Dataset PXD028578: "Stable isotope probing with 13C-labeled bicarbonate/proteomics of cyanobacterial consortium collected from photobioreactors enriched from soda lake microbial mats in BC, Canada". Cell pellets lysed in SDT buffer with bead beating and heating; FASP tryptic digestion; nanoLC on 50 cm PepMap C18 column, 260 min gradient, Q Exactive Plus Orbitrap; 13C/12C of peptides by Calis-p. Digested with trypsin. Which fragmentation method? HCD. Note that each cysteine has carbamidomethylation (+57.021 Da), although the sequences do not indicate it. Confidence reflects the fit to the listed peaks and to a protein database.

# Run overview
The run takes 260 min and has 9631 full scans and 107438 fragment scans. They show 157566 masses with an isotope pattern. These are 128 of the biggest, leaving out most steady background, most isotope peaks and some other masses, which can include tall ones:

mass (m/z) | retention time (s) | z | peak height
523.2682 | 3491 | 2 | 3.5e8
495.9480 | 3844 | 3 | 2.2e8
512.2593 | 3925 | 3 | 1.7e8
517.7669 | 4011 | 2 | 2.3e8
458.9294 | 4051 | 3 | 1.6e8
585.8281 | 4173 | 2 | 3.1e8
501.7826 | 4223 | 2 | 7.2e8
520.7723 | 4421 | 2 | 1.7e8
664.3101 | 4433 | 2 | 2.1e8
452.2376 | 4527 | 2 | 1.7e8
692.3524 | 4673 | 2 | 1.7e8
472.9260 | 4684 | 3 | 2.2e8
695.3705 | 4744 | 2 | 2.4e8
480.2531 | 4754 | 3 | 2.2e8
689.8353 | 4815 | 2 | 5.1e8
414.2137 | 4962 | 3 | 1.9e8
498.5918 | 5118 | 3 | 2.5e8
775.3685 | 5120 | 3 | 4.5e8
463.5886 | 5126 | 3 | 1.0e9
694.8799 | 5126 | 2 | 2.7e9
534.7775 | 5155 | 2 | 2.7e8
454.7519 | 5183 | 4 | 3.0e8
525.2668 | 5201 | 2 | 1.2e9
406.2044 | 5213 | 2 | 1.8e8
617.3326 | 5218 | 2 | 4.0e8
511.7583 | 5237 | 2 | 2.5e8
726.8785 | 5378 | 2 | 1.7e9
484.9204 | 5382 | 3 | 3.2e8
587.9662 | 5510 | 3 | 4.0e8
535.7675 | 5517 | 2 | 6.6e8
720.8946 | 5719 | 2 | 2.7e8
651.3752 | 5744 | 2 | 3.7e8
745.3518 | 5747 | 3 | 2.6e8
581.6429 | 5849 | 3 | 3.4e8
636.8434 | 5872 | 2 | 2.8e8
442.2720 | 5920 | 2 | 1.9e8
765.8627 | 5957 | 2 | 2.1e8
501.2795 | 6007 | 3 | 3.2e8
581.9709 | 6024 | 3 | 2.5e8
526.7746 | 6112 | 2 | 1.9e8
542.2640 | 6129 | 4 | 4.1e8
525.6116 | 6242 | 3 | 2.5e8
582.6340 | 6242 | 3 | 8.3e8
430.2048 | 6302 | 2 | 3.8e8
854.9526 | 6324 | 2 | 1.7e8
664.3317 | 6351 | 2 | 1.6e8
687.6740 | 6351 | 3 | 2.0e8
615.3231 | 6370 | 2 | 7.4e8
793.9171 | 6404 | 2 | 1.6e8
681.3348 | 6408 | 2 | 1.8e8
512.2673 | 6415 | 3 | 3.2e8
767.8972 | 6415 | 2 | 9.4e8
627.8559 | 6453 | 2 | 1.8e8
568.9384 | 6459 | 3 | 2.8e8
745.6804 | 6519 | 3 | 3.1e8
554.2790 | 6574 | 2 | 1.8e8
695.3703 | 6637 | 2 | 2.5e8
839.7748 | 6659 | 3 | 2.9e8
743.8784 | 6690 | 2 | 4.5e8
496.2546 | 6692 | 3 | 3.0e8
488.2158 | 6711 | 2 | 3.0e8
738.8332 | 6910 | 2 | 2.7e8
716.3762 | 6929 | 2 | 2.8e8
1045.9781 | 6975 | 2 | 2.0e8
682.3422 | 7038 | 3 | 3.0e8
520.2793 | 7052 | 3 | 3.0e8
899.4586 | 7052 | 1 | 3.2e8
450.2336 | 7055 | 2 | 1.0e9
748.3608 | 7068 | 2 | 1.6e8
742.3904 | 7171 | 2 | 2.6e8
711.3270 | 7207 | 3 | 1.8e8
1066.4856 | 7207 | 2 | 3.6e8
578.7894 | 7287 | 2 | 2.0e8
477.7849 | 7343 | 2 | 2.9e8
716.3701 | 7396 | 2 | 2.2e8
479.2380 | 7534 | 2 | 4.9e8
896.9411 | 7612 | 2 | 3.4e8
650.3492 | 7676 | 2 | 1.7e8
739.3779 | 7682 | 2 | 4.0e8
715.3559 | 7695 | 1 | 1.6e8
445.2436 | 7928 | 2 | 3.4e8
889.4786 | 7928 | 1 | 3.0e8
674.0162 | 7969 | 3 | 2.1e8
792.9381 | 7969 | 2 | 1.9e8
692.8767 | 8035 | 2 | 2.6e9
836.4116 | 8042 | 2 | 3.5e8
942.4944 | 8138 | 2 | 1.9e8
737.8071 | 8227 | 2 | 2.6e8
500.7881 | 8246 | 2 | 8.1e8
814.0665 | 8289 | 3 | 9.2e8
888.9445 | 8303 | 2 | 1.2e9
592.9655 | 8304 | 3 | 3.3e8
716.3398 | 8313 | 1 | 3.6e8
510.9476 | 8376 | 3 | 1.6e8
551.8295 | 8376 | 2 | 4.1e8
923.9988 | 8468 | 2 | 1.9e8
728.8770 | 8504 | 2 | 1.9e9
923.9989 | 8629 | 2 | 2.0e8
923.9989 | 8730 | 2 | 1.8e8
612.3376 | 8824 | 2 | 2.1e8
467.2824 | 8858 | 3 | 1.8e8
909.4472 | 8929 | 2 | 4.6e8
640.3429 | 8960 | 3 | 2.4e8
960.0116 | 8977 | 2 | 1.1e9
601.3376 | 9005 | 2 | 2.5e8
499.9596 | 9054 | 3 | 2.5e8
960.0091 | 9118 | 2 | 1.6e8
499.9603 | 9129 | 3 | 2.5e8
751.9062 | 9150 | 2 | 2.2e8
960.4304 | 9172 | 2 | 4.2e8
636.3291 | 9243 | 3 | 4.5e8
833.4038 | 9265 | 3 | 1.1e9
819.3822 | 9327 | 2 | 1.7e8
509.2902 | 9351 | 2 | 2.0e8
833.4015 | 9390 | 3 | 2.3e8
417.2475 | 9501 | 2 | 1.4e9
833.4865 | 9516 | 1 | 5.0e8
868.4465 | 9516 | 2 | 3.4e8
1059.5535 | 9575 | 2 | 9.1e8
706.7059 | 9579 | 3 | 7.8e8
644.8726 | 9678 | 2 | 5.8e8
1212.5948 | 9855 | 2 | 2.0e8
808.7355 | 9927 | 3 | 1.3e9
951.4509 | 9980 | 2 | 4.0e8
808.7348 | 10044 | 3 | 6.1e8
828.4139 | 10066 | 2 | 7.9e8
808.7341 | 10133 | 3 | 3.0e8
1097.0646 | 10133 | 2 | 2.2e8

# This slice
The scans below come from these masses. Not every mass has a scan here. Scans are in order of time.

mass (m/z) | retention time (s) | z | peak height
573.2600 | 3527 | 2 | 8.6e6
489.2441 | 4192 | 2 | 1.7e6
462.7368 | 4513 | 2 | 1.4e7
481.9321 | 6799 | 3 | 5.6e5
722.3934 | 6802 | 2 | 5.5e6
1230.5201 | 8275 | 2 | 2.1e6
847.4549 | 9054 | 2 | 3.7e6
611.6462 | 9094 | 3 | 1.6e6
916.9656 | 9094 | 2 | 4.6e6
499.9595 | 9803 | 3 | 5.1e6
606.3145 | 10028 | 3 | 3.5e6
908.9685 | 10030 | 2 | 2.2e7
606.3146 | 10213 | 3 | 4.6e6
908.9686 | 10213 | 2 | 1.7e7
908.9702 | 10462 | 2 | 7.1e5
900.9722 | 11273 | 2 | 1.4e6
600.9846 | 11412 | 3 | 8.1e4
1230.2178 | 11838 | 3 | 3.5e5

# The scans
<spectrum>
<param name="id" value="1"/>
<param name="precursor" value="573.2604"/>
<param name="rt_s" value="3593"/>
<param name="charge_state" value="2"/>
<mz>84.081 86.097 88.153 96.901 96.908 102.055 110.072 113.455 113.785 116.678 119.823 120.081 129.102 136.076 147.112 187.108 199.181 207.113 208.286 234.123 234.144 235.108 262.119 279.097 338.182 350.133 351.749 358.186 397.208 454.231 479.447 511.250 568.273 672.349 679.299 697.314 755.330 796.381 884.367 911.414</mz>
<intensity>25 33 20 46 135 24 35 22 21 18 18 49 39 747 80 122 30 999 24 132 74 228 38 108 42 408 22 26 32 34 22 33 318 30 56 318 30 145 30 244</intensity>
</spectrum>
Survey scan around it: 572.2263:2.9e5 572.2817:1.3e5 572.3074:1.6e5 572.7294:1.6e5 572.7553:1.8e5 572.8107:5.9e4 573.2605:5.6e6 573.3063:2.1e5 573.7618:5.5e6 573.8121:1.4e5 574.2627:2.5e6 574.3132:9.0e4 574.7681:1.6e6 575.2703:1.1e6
Peptide candidates:
1. AYDVEGGGYSK, 0.99
Assigned peaks:
84.08	imm(K-NH3)
102.06	imm(E)
129.10	y1-H2O
136.08	imm(Y)
147.11	y1
207.11	a2
234.14	y2
235.11	b2
279.10	int. YD
350.13	b3
397.21	y3
454.23	y4
511.25	y5
568.27	y6
679.30	y7-H2O
697.31	y7
796.38	y8
911.41	y9

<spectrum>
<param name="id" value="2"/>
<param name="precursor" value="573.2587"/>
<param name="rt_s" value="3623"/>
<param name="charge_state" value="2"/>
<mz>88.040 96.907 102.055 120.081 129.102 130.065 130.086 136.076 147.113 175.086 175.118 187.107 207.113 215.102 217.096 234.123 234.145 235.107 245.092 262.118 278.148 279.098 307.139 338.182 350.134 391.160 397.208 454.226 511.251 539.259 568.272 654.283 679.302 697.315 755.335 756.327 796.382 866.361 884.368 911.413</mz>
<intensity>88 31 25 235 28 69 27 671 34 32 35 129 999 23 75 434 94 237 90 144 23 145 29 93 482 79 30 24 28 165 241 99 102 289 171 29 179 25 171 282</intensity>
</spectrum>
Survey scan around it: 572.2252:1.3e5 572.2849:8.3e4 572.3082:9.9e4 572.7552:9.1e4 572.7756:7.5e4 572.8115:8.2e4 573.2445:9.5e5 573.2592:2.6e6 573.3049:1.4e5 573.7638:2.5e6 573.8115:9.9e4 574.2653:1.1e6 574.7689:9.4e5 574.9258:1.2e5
Same precursor as scan 1. The peaks in common include scan 1's y2, y3, y4, y5, y6, y7, y8 and y9.
Peptide candidates:
1. AYDVEGGGYSK, 0.99
Assigned peaks:
88.04	imm(D)
102.06	imm(E)
129.10	y1-H2O
130.09	y1-NH3
136.08	imm(Y)
147.11	y1
187.11	int. DV-CO
207.11	a2
215.10	int. DV
217.10	b2-H2O
234.15	y2
235.11	b2
279.10	int. YD
350.13	b3
397.21	y3
454.23	y4
511.25	y5
568.27	y6
679.30	y7-H2O
697.32	y7
796.38	y8
911.41	y9

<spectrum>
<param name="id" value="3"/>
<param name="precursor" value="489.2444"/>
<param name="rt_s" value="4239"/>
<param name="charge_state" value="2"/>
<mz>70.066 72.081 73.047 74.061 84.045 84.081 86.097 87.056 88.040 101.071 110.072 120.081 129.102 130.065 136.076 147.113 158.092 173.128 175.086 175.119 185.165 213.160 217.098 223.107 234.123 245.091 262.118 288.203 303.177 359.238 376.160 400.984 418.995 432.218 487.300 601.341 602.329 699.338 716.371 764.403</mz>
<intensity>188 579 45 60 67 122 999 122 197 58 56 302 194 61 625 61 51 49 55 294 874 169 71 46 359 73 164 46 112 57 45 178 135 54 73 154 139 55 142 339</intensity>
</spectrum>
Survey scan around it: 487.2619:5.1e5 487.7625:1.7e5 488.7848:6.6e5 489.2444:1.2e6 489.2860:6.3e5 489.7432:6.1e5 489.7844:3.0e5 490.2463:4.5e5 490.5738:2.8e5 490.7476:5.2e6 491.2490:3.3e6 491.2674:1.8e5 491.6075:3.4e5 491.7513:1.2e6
Peptide candidates:
1. NFNLGEQR, 0.99
Assigned peaks:
84.05	imm(E-H2O)
86.10	imm(L/I)
87.06	a1
101.07	imm(Q)
120.08	imm(F)
158.09	y1-NH3
175.12	y1
234.12	a2
245.09	b2-NH3
262.12	b2
303.18	y2
376.16	b3
432.22	y3
602.33	y5
699.34	y6-NH3
716.37	y6

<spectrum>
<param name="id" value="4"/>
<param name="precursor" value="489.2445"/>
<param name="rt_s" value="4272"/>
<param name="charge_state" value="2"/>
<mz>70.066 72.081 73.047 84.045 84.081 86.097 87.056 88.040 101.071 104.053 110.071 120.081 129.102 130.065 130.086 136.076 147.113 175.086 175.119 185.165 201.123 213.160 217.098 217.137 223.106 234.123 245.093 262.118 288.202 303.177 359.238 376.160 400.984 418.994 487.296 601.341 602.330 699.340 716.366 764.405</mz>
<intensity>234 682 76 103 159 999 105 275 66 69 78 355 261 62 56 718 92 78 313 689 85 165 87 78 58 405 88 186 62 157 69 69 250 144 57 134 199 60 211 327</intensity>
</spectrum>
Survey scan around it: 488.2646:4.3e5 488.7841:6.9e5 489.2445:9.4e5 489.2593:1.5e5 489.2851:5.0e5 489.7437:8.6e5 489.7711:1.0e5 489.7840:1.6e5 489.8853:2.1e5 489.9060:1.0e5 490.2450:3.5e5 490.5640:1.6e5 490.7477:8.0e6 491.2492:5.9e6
Same precursor as scan 3. Shared peaks include scan 3's b2, b3, y1, y2, y5 and y6.
Peptide candidates:
1. NFNLGEQR, 0.98
Assigned peaks:
84.05	imm(E-H2O)
86.10	imm(L/I)
87.06	a1
101.07	imm(Q)
120.08	imm(F)
175.12	y1
234.12	a2
245.09	b2-NH3
262.12	b2
303.18	y2
376.16	b3
602.33	y5
699.34	y6-NH3
716.37	y6

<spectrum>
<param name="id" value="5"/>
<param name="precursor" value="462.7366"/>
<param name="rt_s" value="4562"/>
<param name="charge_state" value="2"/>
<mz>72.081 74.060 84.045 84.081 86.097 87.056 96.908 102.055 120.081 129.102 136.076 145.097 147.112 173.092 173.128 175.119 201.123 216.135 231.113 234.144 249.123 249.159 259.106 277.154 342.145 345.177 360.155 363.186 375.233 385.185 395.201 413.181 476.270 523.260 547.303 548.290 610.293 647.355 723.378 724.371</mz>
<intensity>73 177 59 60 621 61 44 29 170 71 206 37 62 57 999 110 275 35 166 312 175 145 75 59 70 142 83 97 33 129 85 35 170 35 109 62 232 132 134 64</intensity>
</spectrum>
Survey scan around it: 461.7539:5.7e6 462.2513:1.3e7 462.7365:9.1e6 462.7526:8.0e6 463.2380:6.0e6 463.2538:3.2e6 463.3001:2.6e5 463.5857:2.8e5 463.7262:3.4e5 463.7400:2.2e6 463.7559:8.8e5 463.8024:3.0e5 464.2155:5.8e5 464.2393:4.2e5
Peptide candidates:
1. EFTALESK, 0.95
Assigned peaks:
74.06	imm(T)
84.05	imm(E-H2O)
84.08	imm(K-NH3)
86.10	imm(L/I)
102.06	a1
120.08	imm(F)
129.10	y1-H2O
147.11	y1
216.14	y2-H2O
234.14	y2
249.12	a2
259.11	b2-H2O
345.18	y3-H2O
360.16	b3-H2O
363.19	y3
476.27	y4
547.30	y5

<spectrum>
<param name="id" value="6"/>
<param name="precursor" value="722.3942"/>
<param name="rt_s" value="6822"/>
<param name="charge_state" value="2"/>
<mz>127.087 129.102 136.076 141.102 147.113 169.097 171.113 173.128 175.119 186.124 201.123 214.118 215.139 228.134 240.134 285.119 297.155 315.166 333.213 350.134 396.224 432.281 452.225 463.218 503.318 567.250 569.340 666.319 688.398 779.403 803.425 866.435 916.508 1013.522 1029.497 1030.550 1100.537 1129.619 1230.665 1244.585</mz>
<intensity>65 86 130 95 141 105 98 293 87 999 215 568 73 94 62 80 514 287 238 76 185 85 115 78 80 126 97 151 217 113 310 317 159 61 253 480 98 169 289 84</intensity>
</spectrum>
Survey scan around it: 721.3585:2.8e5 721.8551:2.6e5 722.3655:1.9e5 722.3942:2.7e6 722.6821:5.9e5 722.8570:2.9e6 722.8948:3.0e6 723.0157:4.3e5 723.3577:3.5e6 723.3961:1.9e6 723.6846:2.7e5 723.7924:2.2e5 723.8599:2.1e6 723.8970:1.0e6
Peptide candidates:
1. NVTVNLDGQAVSVK, 0.99
Assigned peaks:
129.10	y1-H2O
147.11	y1
171.11	int. AV
186.12	a2
214.12	b2
228.13	int. NL
297.16	b3-H2O
315.17	b3
333.21	y3
396.22	b4-H2O
432.28	y4
503.32	y5
688.40	y7
803.43	y8
916.51	y9
1013.52	y10-NH3
1030.55	y10
1129.62	y11
1230.67	y12
Probable co-eluting peptide: LSGSAYSLVDYNR (2+, m/z 722.86): y1 175.12, b2 201.12, y3 452.23, y4 567.25, y5 666.32, y6 779.40, y7 866.44, y8 1029.50, y9 1100.54, y11 1244.59

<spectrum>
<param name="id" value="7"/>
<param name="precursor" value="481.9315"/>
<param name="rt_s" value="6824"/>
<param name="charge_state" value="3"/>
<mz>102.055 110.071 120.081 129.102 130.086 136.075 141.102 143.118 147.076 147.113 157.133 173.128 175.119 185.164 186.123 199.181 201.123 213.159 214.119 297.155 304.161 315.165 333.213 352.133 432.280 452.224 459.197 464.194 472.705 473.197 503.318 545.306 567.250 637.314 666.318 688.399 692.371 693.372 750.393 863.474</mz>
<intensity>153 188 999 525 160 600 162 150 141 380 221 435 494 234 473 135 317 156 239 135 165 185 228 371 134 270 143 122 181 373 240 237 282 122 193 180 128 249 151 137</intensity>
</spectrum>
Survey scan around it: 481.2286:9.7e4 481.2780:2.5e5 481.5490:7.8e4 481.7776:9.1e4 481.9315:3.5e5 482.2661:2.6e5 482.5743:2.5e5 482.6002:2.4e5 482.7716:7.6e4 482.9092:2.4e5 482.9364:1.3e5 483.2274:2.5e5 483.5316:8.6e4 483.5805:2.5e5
Same neutral mass as scan 6, in a different charge state and at about the same time. Recurring here: scan 6's b2, b3, y1, y3, y4, y5 and y7.
Peptide candidates:
1. NVTVNLDGQAVSVK, 0.99
Assigned peaks:
129.10	y1-H2O
130.09	y1-NH3
147.11	y1
186.12	a2
214.12	b2
297.16	b3-H2O
315.17	b3
333.21	y3
432.28	y4
503.32	y5
688.40	y7

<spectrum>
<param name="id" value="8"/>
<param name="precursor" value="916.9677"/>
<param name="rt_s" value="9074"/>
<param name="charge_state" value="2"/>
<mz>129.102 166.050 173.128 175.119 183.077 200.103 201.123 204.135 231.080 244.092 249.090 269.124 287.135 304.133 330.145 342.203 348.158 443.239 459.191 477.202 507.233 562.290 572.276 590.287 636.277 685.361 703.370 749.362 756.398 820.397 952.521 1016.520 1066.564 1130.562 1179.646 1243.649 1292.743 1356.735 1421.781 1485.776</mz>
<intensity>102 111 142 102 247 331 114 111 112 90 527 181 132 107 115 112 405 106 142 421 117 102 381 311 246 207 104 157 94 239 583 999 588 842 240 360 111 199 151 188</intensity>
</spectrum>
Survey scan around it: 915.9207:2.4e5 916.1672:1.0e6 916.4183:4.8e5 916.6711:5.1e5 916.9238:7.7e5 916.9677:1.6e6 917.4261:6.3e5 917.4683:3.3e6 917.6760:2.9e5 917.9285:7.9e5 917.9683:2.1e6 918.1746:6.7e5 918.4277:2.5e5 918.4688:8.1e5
Peptide candidates:
1. M(ox)TVELINPVAIEQGM(ox)R, 0.99
Assigned peaks:
173.13	int. TV-CO
175.12	y1
201.12	int. TV
231.08	b2-H2O
249.09	b2
330.15	b3-H2O
342.20	int. VEL
348.16	b3
443.24	y4-CH4SO
459.19	b4-H2O
477.20	b4
507.23	y4
562.29	a5
572.28	b5-H2O
590.29	b5
636.28	y5
685.36	b6-H2O
703.37	b6
749.36	y6
756.40	y7-CH4SO
820.40	y7
952.52	y9-CH4SO
1016.52	y9
1066.56	b10-H2O
1130.56	y10
1179.65	b11-H2O
1243.65	y11
1356.74	y12
1421.78	y13-CH4SO
1485.78	y13

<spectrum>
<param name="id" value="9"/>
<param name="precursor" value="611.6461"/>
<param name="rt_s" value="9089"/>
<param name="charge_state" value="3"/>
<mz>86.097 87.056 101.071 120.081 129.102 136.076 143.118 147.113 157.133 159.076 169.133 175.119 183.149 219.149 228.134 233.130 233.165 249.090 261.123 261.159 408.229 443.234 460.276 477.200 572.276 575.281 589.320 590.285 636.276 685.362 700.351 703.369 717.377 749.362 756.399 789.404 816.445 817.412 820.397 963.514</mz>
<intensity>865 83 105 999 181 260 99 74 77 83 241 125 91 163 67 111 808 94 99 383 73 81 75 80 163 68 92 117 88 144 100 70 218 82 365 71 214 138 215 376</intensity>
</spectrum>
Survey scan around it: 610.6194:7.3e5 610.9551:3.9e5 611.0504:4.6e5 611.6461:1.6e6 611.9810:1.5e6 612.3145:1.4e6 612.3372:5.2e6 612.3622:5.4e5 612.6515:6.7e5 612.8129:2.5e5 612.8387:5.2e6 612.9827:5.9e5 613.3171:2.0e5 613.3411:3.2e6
The same neutral mass as scan 8, at another charge and at about the same time. Recurring here: scan 8's b2, b4, b5, b6, y1, y5, y6 and y7.
Peptide candidates:
1. M(ox)TVELINPVAIEQGM(ox)R, 0.99
Assigned peaks:
86.10	imm(L/I)
87.06	imm(N)
101.07	imm(Q)
175.12	y1
249.09	b2
443.23	y4-CH4SO
477.20	b4
572.28	b5-H2O
590.29	b5
636.28	y5
685.36	b6-H2O
703.37	b6
749.36	y6
756.40	y7-CH4SO
817.41	b7
820.40	y7
Probable co-eluting peptide: FLFVQEAIEK (2+, m/z 612.34): y1 147.11, b2 261.16, b3 408.23, y4 460.28, y5 589.32, y6 717.38, y7 816.45, y8 963.51

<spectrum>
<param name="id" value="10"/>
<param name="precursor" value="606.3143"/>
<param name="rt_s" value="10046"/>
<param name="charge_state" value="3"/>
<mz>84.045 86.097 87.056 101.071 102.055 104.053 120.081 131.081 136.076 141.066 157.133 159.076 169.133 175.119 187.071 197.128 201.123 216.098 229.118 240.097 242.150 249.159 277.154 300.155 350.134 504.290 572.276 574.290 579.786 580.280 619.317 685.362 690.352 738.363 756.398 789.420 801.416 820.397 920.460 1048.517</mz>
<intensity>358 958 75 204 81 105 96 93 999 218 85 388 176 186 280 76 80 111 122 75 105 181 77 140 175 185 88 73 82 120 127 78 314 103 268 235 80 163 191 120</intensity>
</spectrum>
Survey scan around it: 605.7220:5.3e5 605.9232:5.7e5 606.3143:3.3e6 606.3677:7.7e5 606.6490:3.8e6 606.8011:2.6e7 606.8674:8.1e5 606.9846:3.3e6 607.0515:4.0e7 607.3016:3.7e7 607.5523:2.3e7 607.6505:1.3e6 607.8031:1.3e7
Relative to scan 9, this peptide measures about 16.00 Da lighter. Shared peaks include scan 9's y1 and y7. Shifted by that mass: that scan's b5 to 574.29, b7 to 801.42.
Peptide candidates:
1. MTVELINPVAIEQGM(ox)R, 0.90
Assigned peaks:
84.05	imm(E-H2O)
86.10	imm(L/I)
87.06	imm(N)
101.07	imm(Q)
102.06	imm(E)
104.05	imm(M)
175.12	y1
572.28	y5-CH4SO
574.29	b5
685.36	y6-CH4SO
756.40	y7-CH4SO
801.42	b7
820.40	y7

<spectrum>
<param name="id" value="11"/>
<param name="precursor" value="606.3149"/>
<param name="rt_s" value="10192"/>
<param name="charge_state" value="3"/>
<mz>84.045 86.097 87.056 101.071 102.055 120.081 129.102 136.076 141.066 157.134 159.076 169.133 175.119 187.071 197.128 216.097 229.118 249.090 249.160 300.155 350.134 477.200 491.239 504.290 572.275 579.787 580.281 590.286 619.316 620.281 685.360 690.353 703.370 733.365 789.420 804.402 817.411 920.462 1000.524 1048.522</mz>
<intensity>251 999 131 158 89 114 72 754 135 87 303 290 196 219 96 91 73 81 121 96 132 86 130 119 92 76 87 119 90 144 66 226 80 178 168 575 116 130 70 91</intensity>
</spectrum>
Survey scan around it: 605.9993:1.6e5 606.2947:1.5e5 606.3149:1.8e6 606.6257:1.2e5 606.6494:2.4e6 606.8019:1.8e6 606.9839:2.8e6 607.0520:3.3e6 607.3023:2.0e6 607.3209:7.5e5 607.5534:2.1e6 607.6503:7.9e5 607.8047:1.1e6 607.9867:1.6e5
Compared with scan 9, this peptide measures about 15.99 Da lighter. Shared peaks include scan 9's b2, b4, b5, b6, b7 and y1. Moved by the same mass: scan 9's y5 to 620.28, y6 to 733.37, y7 to 804.40.
Peptide candidates:
1. M(ox)TVELINPVAIEQGMR, 0.99
Assigned peaks:
84.05	imm(E-H2O)
86.10	imm(L/I)
87.06	imm(N)
101.07	imm(Q)
102.06	imm(E)
169.13	int. PV-CO
175.12	y1
197.13	int. PV
229.12	int. VE
249.09	b2
477.20	b4
491.24	y4
572.28	b5-H2O
590.29	b5
620.28	y5
685.36	b6-H2O
703.37	b6
733.37	y6
804.40	y7
817.41	b7
1000.52	y9
Probable co-eluting peptide: GEYLSASQLDALQQMVADSNKR (4+, m/z 606.80): b2 187.07, b3 350.13, y4 504.29, y5 619.32, y6 690.35, y7 789.42, y8 920.46, y9 1048.52

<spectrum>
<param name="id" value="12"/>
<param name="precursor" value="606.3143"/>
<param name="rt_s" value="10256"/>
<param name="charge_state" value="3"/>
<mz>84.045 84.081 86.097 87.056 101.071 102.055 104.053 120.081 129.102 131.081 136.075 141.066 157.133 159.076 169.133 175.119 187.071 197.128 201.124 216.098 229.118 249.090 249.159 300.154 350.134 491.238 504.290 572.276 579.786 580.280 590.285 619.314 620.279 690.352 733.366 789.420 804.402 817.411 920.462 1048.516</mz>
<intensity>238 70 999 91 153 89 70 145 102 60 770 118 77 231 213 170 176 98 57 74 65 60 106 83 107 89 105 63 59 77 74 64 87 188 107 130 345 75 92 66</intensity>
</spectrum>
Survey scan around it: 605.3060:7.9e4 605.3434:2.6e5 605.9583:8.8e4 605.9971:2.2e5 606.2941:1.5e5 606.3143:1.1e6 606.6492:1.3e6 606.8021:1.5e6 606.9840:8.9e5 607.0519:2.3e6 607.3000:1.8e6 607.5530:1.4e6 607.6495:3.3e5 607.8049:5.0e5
The same precursor as scan 11. Shared peaks include that scan's b2, b5, b7, y1, y4, y5, y6 and y7.
Peptide candidates:
1. M(ox)TVELINPVAIEQGMR, 0.99
Assigned peaks:
84.05	imm(E-H2O)
86.10	imm(L/I)
87.06	imm(N)
101.07	imm(Q)
102.06	imm(E)
104.05	imm(M)
175.12	y1
249.09	b2
491.24	y4
572.28	b5-H2O
590.29	b5
620.28	y5
733.37	y6
789.42	a7
804.40	y7
817.41	b7

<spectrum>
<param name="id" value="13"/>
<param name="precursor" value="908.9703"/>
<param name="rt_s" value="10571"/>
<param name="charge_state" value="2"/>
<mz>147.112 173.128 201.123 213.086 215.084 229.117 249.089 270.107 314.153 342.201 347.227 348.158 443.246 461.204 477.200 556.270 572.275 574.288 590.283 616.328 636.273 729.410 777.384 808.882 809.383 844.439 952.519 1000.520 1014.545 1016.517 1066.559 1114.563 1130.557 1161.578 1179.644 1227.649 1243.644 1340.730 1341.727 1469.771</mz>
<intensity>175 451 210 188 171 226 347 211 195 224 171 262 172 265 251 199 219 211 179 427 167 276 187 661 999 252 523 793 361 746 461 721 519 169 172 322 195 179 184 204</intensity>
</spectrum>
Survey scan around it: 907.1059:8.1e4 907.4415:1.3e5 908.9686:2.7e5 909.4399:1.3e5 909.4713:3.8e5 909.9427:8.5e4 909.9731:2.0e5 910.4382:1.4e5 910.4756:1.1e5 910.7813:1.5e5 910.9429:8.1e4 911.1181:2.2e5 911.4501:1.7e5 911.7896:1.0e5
The same neutral mass as scan 11, at another charge, but 6 min later. Shared peaks include that scan's b2, b4, b5 and y9.
Peptide candidates:
1. M(ox)TVELINPVAIEQGMR, 0.90
Assigned peaks:
249.09	b2
342.20	int. VEL
348.16	b3
443.25	int. TVEL
477.20	b4
572.28	b5-H2O
590.28	b5
1000.52	y9
1066.56	b10-H2O
1114.56	y10
1179.64	b11-H2O
1227.65	y11
1340.73	y12
1341.73	y12 13C
1469.77	y13

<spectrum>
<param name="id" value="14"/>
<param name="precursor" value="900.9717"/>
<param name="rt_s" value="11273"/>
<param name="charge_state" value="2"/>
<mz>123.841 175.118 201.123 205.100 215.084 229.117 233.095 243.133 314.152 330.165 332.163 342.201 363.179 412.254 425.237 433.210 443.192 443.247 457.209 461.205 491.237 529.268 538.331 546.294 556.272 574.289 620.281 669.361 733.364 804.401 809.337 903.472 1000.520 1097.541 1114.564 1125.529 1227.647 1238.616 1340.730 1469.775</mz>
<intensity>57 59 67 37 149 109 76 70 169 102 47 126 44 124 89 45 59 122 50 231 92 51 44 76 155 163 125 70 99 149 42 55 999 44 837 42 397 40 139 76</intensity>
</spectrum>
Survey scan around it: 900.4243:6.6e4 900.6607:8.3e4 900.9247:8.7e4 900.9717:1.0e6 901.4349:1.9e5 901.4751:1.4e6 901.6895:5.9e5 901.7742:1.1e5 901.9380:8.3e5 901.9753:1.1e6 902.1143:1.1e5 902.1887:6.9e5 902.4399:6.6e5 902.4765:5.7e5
Compared with scan 10, the neutral mass is about 15.99 Da lighter. Shared peaks include that scan's b5 and y1. Moved by the same mass: scan 10's y7 to 804.40.
Peptide candidates:
1. MTVELINPVAIEQGMR, 0.99
Assigned peaks:
175.12	y1
201.12	int. TV
205.10	a2
215.08	b2-H2O
229.12	int. VE
233.10	b2
243.13	int. EL
314.15	b3-H2O
330.17	int. TVE
332.16	b3
342.20	int. VEL
363.18	y3
433.21	a4
443.19	b4-H2O
443.25	int. TVEL
461.21	b4
491.24	y4
546.29	a5
556.27	b5-H2O
574.29	b5
620.28	y5
669.36	b6-H2O
733.36	y6
804.40	y7
903.47	y8
1000.52	y9
1097.54	y10-NH3
1114.56	y10
1227.65	y11
1340.73	y12
1469.78	y13

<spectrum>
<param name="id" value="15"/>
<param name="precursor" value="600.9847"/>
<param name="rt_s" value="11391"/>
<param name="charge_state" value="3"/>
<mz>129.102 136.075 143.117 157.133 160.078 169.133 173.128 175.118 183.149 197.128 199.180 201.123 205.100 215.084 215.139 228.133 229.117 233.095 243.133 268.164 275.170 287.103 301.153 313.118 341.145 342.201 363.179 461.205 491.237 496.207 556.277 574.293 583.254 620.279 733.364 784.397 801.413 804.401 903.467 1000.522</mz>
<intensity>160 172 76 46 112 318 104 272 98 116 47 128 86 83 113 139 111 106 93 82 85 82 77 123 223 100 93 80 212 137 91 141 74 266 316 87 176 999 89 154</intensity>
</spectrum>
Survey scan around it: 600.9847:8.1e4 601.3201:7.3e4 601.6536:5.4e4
Same neutral mass as scan 14, at another charge, but 2 min later. The peaks in common include that scan's y1, y3, y4, y5, y6, y7, y8 and y9.
Peptide candidates:
1. MTVELINPVAIEQGMR, 0.99
Assigned peaks:
169.13	int. PV-CO
173.13	int. TV-CO
175.12	y1
197.13	int. PV
201.12	int. TV
205.10	a2
215.08	b2-H2O
215.14	int. EL-CO
228.13	int. IN
229.12	int. VE
233.10	b2
243.13	int. EL
268.16	int. PVA
342.20	int. VEL
363.18	y3
461.21	b4
491.24	y4
556.28	b5-H2O
574.29	b5
620.28	y5
733.36	y6
801.41	b7
804.40	y7
903.47	y8
1000.52	y9

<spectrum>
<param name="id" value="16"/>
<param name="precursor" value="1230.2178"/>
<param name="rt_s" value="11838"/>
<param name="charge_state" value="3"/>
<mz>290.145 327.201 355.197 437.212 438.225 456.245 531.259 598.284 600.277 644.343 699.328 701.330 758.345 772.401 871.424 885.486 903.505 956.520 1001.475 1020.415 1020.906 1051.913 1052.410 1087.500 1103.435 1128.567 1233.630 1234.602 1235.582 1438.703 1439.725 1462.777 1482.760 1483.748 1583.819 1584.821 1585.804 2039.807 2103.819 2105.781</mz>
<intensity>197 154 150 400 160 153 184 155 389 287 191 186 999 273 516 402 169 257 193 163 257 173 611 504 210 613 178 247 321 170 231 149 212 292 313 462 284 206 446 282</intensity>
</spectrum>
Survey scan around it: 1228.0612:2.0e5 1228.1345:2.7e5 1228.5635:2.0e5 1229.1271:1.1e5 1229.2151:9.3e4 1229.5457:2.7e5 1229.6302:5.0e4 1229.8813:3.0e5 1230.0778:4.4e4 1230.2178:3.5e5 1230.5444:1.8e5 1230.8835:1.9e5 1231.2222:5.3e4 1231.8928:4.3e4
Peptide candidates: not identified

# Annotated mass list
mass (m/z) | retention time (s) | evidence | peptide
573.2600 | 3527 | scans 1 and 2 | AYDVEGGGYSK
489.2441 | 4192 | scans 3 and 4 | NFNLGEQR
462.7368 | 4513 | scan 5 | EFTALESK
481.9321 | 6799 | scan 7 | NVTVNLDGQAVSVK
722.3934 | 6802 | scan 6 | NVTVNLDGQAVSVK
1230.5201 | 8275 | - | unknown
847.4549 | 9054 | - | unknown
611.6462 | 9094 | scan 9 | M(ox)TVELINPVAIEQGM(ox)R
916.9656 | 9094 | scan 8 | M(ox)TVELINPVAIEQGM(ox)R
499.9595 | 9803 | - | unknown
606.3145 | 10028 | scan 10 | MTVELINPVAIEQGM(ox)R
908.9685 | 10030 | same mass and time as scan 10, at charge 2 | MTVELINPVAIEQGM(ox)R
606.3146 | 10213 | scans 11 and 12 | M(ox)TVELINPVAIEQGMR
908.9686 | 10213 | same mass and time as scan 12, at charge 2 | M(ox)TVELINPVAIEQGMR
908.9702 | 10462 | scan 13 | M(ox)TVELINPVAIEQGMR
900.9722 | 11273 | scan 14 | MTVELINPVAIEQGMR
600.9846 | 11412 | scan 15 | MTVELINPVAIEQGMR
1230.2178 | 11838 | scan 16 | unknown